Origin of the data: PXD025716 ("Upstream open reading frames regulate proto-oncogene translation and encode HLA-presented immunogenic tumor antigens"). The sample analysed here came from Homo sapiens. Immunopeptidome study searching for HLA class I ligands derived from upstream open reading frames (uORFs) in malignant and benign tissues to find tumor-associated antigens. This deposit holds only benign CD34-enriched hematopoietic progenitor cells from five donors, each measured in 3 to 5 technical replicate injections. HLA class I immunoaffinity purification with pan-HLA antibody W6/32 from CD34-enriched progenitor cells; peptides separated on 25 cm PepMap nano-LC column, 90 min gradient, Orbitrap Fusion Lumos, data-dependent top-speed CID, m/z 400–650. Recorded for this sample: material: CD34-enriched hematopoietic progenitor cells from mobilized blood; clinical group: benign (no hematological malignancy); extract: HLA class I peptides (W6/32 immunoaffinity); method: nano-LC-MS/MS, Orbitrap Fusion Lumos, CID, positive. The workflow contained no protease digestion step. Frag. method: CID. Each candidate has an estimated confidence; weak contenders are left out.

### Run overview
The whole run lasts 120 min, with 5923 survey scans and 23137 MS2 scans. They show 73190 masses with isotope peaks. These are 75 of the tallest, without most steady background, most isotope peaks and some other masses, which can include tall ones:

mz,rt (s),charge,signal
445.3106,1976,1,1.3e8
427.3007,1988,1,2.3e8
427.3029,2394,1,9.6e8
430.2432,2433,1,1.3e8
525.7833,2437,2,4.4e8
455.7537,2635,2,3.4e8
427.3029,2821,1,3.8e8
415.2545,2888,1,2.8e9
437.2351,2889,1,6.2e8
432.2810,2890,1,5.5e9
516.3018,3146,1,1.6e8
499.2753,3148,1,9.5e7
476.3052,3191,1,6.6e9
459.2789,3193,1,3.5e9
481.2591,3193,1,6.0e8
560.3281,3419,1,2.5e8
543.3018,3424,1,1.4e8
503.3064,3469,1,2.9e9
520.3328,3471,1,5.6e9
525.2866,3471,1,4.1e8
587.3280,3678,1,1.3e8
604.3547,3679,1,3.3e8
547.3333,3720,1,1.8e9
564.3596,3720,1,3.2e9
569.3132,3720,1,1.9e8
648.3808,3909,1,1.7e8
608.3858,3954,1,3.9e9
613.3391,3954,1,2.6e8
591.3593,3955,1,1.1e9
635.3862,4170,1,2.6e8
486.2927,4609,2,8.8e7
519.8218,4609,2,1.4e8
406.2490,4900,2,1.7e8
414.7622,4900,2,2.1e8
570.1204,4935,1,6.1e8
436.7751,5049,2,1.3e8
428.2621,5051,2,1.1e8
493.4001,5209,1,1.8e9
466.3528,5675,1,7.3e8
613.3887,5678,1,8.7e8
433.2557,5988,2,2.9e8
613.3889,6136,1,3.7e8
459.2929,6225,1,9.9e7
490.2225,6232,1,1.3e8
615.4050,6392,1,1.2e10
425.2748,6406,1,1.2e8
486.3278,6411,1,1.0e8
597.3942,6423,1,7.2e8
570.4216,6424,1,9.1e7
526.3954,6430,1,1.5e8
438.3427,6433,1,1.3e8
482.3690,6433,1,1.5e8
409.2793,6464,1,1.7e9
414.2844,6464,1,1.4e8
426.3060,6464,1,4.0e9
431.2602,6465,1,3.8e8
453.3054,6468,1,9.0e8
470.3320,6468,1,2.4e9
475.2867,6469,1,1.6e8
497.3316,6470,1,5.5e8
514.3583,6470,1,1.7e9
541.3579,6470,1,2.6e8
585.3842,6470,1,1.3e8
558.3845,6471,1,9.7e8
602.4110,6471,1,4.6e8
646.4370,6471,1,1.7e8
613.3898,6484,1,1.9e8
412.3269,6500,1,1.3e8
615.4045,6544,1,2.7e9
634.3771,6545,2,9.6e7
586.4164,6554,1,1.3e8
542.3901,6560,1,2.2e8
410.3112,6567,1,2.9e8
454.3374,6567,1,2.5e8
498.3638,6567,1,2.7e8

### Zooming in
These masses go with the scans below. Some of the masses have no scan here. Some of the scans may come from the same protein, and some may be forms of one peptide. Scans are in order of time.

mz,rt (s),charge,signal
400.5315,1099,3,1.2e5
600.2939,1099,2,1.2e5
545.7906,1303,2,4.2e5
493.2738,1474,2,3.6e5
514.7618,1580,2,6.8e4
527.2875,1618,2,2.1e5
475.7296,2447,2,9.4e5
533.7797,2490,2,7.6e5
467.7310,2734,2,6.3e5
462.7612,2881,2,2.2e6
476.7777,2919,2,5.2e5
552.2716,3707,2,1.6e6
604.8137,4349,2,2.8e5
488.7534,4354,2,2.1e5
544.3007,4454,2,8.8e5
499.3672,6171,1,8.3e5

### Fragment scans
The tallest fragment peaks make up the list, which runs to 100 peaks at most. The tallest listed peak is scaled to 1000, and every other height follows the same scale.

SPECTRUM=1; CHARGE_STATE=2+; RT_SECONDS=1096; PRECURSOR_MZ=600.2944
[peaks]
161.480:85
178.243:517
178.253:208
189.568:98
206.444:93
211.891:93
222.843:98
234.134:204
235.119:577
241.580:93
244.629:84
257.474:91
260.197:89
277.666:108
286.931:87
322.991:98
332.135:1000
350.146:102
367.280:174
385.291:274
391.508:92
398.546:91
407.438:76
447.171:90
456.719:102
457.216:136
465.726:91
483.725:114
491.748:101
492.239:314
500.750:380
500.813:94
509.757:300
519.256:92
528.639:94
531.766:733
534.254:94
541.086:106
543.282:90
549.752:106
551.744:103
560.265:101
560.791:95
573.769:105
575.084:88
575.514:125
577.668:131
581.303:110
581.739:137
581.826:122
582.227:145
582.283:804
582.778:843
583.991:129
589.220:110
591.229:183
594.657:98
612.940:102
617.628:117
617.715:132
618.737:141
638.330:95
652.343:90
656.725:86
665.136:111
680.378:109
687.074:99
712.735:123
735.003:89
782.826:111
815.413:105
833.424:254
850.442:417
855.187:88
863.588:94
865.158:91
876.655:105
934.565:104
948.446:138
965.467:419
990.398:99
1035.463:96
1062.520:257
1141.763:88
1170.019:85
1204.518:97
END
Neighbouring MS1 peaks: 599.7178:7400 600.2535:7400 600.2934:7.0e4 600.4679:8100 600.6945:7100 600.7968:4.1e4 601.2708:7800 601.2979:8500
Ions assigned:
b2 235.12
b3-H2O 332.14
b3 350.15
b8-NH3++ 465.73
b9-H2O++ 500.75
b9++ 509.76
y9++ 531.77
b7-H2O 815.41
b7 833.42
y7 850.44
y8-NH3 948.45
y8 965.47
y9 1062.52
Peptide: HPDQKNINAY
Reliability: 98%

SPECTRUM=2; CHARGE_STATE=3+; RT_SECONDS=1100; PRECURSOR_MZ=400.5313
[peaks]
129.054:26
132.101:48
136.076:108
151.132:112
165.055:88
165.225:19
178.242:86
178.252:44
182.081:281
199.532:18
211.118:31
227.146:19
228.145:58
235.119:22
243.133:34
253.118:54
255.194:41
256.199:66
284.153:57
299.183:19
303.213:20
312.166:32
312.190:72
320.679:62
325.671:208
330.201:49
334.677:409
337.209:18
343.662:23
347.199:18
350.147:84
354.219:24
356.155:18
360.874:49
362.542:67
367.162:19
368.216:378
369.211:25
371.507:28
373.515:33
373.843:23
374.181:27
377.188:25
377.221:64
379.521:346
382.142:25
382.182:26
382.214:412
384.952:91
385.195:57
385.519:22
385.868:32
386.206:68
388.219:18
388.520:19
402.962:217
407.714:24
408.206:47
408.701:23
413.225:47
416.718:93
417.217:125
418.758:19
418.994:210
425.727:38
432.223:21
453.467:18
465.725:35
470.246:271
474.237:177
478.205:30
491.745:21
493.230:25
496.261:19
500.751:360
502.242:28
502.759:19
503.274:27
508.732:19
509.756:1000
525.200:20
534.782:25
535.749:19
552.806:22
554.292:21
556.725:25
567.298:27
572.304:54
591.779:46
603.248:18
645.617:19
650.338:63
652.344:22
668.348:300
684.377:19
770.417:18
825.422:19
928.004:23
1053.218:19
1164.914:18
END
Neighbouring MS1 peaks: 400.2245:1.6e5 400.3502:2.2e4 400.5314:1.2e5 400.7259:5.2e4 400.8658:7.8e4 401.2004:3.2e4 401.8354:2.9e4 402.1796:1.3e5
The same neutral mass as scan 1, at another charge and at about the same time. Recurring here: that scan's b2, b3 and b9++.
Ions assigned:
Y immonium 136.08
y1 182.08
b2 235.12
y2 253.12
y7+++ 284.15
b3 350.15
y3 367.16
b7-NH3++ 408.70
b7++ 417.22
y7++ 425.73
b8-NH3++ 465.73
b8++ 474.24
b4 478.21
b9-H2O++ 500.75
b9++ 509.76
Peptide: HPDQKNINAY
Reliability: 99%
Likely co-fragmented peptide: ARAGGGPTL [z=2] - y1 132.10, b2 228.15, b3 299.18, y3 330.20, b5 413.23, b6 470.25, b7 567.30, y7 572.30, b8 668.35

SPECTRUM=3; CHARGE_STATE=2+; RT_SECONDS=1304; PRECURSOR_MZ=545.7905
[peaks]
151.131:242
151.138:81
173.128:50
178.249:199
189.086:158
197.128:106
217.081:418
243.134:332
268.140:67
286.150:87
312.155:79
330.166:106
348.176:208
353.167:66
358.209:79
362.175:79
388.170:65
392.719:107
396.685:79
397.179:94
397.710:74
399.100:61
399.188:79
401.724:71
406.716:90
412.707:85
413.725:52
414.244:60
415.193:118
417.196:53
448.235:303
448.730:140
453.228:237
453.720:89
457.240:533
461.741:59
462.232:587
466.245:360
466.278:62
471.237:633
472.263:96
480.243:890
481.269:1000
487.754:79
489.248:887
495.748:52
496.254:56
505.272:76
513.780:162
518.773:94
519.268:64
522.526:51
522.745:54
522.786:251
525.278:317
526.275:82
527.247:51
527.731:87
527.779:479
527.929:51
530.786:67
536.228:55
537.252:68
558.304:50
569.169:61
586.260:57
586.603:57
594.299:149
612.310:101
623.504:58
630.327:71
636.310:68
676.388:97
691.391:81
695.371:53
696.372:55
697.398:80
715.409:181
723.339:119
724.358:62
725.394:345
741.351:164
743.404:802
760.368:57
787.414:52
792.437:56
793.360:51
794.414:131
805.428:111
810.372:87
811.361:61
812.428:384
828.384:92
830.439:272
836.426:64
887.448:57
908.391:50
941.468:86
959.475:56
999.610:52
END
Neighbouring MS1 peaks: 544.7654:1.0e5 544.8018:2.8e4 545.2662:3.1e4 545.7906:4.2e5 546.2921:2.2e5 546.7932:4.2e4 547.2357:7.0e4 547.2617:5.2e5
Ions assigned:
int. SE-CO 189.09
int. SE 217.08
y2-H2O 243.13
b2-H2O 268.14
b2 286.15
y3-H2O 330.17
y3 348.18
b3-H2O 397.18
b7-H2O++ 406.72
int. REK 414.24
b3 415.19
int. SISE 417.20
b8-H2O++ 471.24
y8-H2O++ 472.26
b8++ 480.24
y8++ 481.27
b4-H2O 525.28
b5-H2O 612.31
y6 676.39
a6 715.41
b6-H2O 725.39
b6 743.40
y7-H2O 787.41
y7 805.43
b7-H2O 812.43
b7 830.44
b8-H2O 941.47
b8 959.48
Peptide: EREKSISEL
Reliability: 99%

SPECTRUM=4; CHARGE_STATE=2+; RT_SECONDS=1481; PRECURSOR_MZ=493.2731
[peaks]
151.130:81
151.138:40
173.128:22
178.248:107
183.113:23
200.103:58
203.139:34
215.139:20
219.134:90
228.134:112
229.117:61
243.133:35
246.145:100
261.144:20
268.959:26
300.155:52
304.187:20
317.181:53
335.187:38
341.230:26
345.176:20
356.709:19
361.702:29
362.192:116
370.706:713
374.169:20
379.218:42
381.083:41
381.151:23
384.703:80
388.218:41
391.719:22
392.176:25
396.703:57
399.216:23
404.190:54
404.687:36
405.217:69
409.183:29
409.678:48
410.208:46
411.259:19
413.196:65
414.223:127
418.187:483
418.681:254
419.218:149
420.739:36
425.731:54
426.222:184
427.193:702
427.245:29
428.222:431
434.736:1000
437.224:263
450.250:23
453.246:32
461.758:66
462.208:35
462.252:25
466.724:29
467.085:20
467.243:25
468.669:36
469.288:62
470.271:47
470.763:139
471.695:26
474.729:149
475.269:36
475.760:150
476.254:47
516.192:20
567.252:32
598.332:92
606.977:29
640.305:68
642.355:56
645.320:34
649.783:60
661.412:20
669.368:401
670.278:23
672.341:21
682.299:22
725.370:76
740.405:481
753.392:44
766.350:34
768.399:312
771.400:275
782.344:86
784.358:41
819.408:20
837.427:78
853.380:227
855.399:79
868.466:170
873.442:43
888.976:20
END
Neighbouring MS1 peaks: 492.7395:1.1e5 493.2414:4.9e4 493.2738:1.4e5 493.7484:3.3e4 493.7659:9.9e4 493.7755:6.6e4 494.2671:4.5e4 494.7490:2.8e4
Ions assigned:
y2-H2O 228.13
y2-NH3 229.12
y2 246.15
y3-NH3 300.16
y3 317.18
b6++ 335.19
b3 341.23
b7-H2O++ 361.70
b7-NH3++ 362.19
b7++ 370.71
y4 388.22
b8-H2O++ 425.73
b8-NH3++ 426.22
b8++ 434.74
b4 469.29
b5 598.33
y6 645.32
b6 669.37
b7 740.41
b8 868.47
Peptide: RLAQEAAQV
Reliability: 99%

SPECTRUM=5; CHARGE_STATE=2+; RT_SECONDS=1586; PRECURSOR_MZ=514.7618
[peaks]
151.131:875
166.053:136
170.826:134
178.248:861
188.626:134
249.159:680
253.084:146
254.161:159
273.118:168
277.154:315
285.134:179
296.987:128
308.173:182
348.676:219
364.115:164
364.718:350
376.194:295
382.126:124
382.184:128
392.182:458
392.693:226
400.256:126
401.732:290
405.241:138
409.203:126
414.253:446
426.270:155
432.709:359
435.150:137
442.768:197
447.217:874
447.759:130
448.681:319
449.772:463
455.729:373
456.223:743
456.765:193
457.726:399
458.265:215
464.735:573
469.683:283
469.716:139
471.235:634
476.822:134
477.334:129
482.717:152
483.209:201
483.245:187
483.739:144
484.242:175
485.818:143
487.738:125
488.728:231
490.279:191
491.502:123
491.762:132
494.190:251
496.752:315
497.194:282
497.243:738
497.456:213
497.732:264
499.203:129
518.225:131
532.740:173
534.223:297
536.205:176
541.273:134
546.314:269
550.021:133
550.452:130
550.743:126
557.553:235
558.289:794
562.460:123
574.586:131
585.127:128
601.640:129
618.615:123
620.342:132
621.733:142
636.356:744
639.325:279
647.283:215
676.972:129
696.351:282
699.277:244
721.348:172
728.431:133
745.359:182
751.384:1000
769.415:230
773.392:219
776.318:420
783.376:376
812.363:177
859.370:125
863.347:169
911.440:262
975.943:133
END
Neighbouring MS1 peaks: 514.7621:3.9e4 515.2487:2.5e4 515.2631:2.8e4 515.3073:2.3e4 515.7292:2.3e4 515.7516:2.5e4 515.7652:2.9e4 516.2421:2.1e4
Ions assigned:
b3 308.17
b7++ 348.68
b9-H2O++ 447.22
b9++ 456.22
b4 471.24
y6 558.29
b6 639.33
b7 696.35
y7 721.35
b8 783.38
b9 911.44
Peptide: AHVYPAGSQV
Reliability: 99%
Likely co-fragmented peptide: LYDQPRHV [z=2] - b2 277.15, b3 392.18, y5 636.36, y6 751.38, b6 773.39

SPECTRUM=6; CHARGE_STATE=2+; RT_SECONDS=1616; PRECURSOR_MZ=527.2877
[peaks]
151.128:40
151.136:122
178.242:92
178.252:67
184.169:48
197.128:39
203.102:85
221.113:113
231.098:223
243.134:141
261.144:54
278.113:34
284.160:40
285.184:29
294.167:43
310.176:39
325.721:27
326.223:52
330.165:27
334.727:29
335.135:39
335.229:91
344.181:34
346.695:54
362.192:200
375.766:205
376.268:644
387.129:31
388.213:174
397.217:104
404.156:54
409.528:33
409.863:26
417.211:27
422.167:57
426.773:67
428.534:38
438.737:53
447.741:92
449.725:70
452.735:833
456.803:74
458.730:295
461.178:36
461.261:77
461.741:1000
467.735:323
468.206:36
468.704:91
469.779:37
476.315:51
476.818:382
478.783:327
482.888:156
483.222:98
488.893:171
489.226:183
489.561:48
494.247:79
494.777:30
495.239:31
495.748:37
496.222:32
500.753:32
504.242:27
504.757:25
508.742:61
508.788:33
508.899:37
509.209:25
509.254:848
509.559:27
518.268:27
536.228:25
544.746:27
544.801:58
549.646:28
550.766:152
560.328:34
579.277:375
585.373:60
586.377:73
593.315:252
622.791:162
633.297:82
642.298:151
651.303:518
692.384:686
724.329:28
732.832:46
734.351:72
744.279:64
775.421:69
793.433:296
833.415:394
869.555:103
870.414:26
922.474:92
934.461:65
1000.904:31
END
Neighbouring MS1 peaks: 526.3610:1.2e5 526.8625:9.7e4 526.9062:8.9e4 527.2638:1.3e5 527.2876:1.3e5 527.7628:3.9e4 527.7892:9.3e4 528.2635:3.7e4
Ions assigned:
y2-H2O 243.13
y2 261.14
b2 294.17
int. VTE 330.17
y3-H2O 344.18
b6++ 346.70
y3 362.19
b7-H2O++ 388.21
b7++ 397.22
b8-H2O++ 452.74
y4 461.26
b8++ 461.74
b4 494.25
y5 560.33
b5 593.32
b6 692.38
b7-H2O 775.42
b7 793.43
b8 922.47
Peptide: RHAEVVTEL
Reliability: 99%

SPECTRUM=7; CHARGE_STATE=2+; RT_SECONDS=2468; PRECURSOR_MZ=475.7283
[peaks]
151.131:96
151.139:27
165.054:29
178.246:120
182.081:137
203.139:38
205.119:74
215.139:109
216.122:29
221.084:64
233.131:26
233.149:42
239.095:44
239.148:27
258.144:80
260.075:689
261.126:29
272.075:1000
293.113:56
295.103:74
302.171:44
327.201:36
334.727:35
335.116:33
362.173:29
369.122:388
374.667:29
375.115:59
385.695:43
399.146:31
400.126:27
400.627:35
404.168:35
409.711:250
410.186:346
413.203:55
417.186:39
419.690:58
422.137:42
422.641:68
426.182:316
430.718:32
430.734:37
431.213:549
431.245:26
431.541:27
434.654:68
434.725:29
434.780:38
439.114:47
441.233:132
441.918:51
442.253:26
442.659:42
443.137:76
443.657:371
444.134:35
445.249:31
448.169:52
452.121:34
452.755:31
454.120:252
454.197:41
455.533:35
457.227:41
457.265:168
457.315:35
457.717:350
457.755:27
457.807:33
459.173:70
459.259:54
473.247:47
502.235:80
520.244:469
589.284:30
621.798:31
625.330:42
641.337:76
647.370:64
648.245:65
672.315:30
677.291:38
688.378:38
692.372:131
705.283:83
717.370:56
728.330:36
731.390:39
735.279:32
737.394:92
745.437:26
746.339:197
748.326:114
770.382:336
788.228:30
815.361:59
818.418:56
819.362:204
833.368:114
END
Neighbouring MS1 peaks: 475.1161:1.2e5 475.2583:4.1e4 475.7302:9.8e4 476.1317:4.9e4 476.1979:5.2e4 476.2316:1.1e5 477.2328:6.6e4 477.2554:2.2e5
Ions assigned:
y2 205.12
a2 233.13
b2 261.13
b3 362.17
y4-H2O 413.20
y4 431.21
b5-H2O 502.24
b5 520.24
y6 589.28
y7-H2O 672.32
b7-H2O 728.33
b7 746.34
b8-H2O 815.36
b8 833.37
Peptide: M[+15.9949]LTGTPESV
Reliability: 99%

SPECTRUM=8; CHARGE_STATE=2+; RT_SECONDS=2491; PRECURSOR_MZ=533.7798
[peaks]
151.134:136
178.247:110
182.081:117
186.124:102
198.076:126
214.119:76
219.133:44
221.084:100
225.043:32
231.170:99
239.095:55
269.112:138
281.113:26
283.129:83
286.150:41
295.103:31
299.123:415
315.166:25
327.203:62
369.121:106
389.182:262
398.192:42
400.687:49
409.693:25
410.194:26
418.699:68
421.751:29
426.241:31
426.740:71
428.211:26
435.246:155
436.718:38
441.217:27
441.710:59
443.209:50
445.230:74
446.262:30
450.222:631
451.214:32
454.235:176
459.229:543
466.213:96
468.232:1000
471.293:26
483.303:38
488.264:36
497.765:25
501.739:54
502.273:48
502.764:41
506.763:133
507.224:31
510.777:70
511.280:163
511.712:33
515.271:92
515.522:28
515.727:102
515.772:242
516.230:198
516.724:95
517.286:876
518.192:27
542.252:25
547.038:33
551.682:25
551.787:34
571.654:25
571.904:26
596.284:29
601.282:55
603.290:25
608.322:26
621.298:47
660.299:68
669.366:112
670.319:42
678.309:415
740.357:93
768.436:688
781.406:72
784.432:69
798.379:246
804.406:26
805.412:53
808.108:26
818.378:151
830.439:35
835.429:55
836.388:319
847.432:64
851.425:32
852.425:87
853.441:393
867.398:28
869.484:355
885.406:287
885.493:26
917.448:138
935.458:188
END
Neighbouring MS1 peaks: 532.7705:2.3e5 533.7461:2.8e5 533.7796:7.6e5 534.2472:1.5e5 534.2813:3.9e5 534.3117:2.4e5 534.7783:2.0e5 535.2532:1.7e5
Ions assigned:
y2 231.17
b2 286.15
int. SQV 315.17
b7-H2O++ 409.69
b7-H2O++ M+1 410.19
b7++ 418.70
y4 446.26
b8-H2O++ 459.23
b8++ 468.23
b5-H2O 603.29
b5 621.30
y7 781.41
b7-H2O 818.38
b7 836.39
b8-H2O 917.45
b8 935.46
Peptide: ERFSTSQVL
Reliability: 98%
Likely co-fragmented peptide: YPQPPSQSY [z=2] - y1 182.08, y2 269.11, b3 389.18, b6 670.32, y6 678.31, b7 798.38, b8 885.41

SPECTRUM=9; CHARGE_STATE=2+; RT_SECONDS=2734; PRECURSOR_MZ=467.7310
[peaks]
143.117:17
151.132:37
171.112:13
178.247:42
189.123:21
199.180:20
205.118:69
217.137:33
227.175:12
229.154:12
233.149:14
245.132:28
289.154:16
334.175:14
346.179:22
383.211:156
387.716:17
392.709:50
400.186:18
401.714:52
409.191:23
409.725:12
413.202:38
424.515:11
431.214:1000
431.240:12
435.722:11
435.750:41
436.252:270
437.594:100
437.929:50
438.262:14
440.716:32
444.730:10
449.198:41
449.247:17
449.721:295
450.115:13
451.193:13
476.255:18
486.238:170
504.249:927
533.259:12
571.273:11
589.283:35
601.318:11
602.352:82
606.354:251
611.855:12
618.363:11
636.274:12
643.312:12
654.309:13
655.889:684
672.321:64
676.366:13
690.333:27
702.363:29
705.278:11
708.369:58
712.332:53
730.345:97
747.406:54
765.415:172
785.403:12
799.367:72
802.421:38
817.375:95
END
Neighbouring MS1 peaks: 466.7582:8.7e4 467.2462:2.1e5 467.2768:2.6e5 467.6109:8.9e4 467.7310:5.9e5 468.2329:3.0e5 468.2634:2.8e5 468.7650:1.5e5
Relative to scan 7, this peptide measures about 15.99 Da lighter. The peaks in common include that scan's y2, y4 and y6. Moved by the same mass: that scan's b2 to 245.13, b3 to 346.18, b5 to 504.25, b7 to 730.35, b8 to 817.38.
Ions assigned:
y2 205.12
a2 217.14
b2 245.13
b3 346.18
y4-H2O 413.20
y4 431.21
a5 476.26
b5-H2O 486.24
b5 504.25
y6-H2O 571.27
y6 589.28
y7-H2O 672.32
y7 690.33
b7-H2O 712.33
b7 730.35
y8-H2O 785.40
b8-H2O 799.37
b8 817.38
Peptide: MLTGTPESV
Reliability: 99%
Likely co-fragmented peptide: GLYGKVEGL [z=2] - b2 171.11, y2 189.12, b3 334.18, y6 602.35, b6 618.36, b7 747.41, y7 765.42

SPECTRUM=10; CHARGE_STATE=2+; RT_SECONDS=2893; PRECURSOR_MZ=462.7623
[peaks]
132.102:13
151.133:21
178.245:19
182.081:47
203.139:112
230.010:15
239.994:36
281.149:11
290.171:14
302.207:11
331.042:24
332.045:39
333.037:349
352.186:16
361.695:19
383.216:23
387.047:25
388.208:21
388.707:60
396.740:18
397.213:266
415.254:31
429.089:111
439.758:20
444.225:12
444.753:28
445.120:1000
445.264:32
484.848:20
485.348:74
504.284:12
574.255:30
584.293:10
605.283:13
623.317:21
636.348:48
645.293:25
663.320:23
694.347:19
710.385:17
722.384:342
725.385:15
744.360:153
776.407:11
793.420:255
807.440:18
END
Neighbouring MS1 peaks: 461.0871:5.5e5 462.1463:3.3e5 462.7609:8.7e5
Ions assigned:
y1 132.10
y2 203.14
y3 302.21
b7++ 361.70
b8-H2O++ 388.21
b8++ 397.21
b6 623.32
b7 722.38
b8 793.42
y8-H2O 807.44
Peptide: VHLDSAVAL
Reliability: 90%

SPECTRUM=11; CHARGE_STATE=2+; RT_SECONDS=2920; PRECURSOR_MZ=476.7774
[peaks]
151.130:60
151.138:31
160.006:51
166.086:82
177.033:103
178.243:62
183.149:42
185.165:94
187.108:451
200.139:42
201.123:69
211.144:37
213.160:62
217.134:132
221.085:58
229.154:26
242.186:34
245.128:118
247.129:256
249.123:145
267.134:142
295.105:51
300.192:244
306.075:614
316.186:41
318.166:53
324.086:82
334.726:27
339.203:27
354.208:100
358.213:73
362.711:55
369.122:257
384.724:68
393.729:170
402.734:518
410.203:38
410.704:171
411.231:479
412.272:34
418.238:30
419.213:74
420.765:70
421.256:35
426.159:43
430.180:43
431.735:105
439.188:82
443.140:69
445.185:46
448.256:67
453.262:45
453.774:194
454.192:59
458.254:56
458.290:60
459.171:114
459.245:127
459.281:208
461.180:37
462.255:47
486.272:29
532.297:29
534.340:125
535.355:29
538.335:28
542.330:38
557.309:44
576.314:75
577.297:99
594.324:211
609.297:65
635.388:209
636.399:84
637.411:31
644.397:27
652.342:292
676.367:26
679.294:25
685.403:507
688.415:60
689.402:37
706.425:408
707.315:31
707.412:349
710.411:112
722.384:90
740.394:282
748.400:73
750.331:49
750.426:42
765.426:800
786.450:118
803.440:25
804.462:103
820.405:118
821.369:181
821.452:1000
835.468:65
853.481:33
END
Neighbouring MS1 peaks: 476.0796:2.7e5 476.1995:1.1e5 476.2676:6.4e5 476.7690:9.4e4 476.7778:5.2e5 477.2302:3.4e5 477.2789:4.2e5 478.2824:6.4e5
Ions assigned:
a2 185.17
b2 213.16
y2 247.13
y3 318.17
b8++ 411.23
y8-H2O++ 418.24
y4 419.21
b4 421.26
y5 532.30
b5 534.34
b6 635.39
b7-H2O 688.42
b7 706.43
y7-H2O 722.38
y7 740.39
b8-H2O 803.44
b8 821.45
y8-H2O 835.47
y8 853.48
Peptide: VLAHITADI
Reliability: 99%
Likely co-fragmented peptide: FPIQAKTF [z=2] - y1 166.09, b2 245.13, y2 267.13, b3 358.21, b4 486.27, b5 557.31, y5 594.32, b6 685.40, y6 707.41, b7 786.45, y7 804.46

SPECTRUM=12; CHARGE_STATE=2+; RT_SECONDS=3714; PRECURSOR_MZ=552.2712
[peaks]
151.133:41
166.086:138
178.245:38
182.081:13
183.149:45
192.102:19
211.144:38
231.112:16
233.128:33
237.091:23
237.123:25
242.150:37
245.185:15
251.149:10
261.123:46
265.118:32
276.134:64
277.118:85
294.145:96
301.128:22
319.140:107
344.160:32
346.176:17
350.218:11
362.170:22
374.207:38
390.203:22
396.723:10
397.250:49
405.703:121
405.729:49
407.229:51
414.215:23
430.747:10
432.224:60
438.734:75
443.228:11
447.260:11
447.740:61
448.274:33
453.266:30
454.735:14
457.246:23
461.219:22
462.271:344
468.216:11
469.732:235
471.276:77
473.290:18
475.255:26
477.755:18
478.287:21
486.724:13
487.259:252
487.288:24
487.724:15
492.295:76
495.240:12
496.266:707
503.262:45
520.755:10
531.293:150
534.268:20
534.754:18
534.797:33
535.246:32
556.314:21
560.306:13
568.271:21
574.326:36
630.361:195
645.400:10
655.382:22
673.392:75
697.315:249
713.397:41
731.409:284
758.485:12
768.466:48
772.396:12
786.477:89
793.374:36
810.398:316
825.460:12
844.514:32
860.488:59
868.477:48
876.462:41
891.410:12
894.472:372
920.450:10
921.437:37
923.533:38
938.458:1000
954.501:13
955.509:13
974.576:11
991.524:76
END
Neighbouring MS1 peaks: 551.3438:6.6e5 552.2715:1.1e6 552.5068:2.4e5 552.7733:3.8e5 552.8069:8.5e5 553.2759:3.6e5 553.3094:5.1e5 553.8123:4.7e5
Ions assigned:
y1 166.09
a2 183.15
b2 211.14
y2-H2O 276.13
y2-NH3 277.12
y2 294.15
y3-NH3 390.20
y3 407.23
b5 568.27
b6 697.32
b7-NH3 793.37
b7 810.40
b8-H2O 920.45
b8-NH3 921.44
b8 938.46
Peptide: IPNENELQF
Reliability: 99%
Likely co-fragmented peptide: LPYTVVIHY [z=2] - y1 182.08, y2 319.14, b3 374.21, y3 432.22, b4 475.26, y4 531.29, b5 574.33, y5 630.36, b6 673.39, y6 731.41, b7 786.48, y7 894.47, b8 923.53, y8 991.52

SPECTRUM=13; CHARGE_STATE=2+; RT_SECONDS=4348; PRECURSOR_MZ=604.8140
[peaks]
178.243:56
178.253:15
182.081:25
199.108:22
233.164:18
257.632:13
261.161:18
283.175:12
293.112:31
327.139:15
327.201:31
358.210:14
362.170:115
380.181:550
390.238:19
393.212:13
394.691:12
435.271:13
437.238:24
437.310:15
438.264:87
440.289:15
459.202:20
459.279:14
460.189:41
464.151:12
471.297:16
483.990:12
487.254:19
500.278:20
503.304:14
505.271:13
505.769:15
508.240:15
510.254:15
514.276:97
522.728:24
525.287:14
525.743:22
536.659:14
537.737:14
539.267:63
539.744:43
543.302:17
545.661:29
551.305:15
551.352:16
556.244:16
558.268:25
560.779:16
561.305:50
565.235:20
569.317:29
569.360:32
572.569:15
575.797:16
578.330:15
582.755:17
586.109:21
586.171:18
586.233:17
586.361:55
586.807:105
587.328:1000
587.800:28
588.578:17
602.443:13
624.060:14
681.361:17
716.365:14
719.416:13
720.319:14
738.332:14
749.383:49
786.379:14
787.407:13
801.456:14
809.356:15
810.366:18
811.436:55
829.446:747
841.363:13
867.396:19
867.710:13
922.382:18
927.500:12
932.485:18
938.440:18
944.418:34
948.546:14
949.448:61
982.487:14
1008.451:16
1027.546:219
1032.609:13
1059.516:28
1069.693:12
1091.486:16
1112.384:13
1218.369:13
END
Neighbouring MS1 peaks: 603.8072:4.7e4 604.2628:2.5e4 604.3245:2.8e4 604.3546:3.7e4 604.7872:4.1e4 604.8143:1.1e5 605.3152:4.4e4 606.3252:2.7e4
Ions assigned:
y1 182.08
int. PLF 358.21
y3-H2O 362.17
y3 380.18
b4 471.30
int. PLFE 487.25
y4 508.24
int. PLFETQ 716.37
y6-H2O 720.32
y6 738.33
a7 801.46
b7-H2O 811.44
b7 829.45
y7-H2O 867.40
b9 1027.55
Peptide: IPLFETQPTY
Reliability: 90%

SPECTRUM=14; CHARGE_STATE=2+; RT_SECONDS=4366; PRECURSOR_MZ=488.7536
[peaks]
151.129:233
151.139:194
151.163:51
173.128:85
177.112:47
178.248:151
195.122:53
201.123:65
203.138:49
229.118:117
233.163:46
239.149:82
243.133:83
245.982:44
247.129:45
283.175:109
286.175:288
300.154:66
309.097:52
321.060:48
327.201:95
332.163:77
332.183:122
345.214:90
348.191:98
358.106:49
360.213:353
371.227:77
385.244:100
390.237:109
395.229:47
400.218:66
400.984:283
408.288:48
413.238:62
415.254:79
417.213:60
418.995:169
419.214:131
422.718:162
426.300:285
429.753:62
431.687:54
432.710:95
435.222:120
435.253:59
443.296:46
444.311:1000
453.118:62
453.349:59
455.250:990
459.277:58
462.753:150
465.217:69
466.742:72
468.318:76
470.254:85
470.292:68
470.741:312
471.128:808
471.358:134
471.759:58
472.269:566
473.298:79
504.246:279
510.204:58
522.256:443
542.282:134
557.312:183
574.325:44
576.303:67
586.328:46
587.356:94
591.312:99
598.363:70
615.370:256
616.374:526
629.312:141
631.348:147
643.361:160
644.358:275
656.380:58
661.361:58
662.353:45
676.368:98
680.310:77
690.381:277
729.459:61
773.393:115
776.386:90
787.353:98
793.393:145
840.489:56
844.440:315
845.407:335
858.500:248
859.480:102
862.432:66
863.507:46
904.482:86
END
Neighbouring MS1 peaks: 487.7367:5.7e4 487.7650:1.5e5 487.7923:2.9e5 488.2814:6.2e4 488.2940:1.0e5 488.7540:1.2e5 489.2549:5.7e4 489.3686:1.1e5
Ions assigned:
a2 173.13
b2 201.12
y2-H2O 243.13
b3 348.19
b4-H2O 417.21
b4 435.22
y4 455.25
b5-H2O 504.25
b5 522.26
y5 542.28
y6 629.31
y7 776.39
b8 845.41
Peptide: SLFSSPPEI
Reliability: 99%

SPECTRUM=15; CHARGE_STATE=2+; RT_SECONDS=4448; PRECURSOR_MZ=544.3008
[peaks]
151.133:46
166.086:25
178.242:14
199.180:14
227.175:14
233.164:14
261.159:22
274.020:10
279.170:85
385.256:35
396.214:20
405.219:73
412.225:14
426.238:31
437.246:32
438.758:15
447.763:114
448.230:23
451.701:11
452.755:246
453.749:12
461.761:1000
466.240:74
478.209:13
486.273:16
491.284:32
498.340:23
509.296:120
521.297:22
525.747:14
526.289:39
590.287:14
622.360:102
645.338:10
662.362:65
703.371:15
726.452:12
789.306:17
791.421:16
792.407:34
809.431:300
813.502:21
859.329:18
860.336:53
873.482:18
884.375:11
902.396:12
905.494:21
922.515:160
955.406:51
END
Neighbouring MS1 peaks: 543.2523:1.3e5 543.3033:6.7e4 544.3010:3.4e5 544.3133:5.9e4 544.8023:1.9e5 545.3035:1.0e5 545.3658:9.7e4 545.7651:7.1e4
Ions assigned:
y1 166.09
y2-H2O 261.16
y2 279.17
b7-H2O++ 396.21
b7++ 405.22
y3 426.24
b4-H2O 448.23
b8-H2O++ 452.76
b8++ 461.76
b4 466.24
y5 622.36
b6-NH3 645.34
b6 662.36
b7-H2O 791.42
b7-NH3 792.41
b7 809.43
b8-NH3 905.49
b8 922.52
Peptide: QHSIPVFIF
Reliability: 99%

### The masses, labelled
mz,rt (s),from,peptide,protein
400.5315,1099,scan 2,HPDQKNINAY,RBM34
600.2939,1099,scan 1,HPDQKNINAY,RBM34
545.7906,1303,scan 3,EREKSISEL,CENPF
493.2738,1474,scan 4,RLAQEAAQV,RHPN1
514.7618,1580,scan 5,AHVYPAGSQV,EIF4G1
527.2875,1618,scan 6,RHAEVVTEL,RHPN1
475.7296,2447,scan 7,M[+15.9949]LTGTPESV,FUBP1
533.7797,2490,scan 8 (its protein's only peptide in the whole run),ERFSTSQVL,RNF135 (rests on one peptide)
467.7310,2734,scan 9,MLTGTPESV,FUBP1
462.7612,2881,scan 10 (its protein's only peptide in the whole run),VHLDSAVAL,CLASRP (rests on one peptide)
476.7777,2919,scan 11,VLAHITADI,KDM5B
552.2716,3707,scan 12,IPNENELQF,AP2B1
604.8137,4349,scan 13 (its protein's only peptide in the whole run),IPLFETQPTY,MED1 (rests on one peptide)
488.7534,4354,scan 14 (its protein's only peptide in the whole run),SLFSSPPEI,STXBP4 (rests on one peptide)
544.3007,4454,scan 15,QHSIPVFIF,NT5C3A
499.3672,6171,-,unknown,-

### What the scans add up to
- Scans 4 and 6: 2 peptides of Rhophilin-1 (RHPN1, Q8TCX5). These scans cover residues 308-316 and 567-575 of its 670 residues.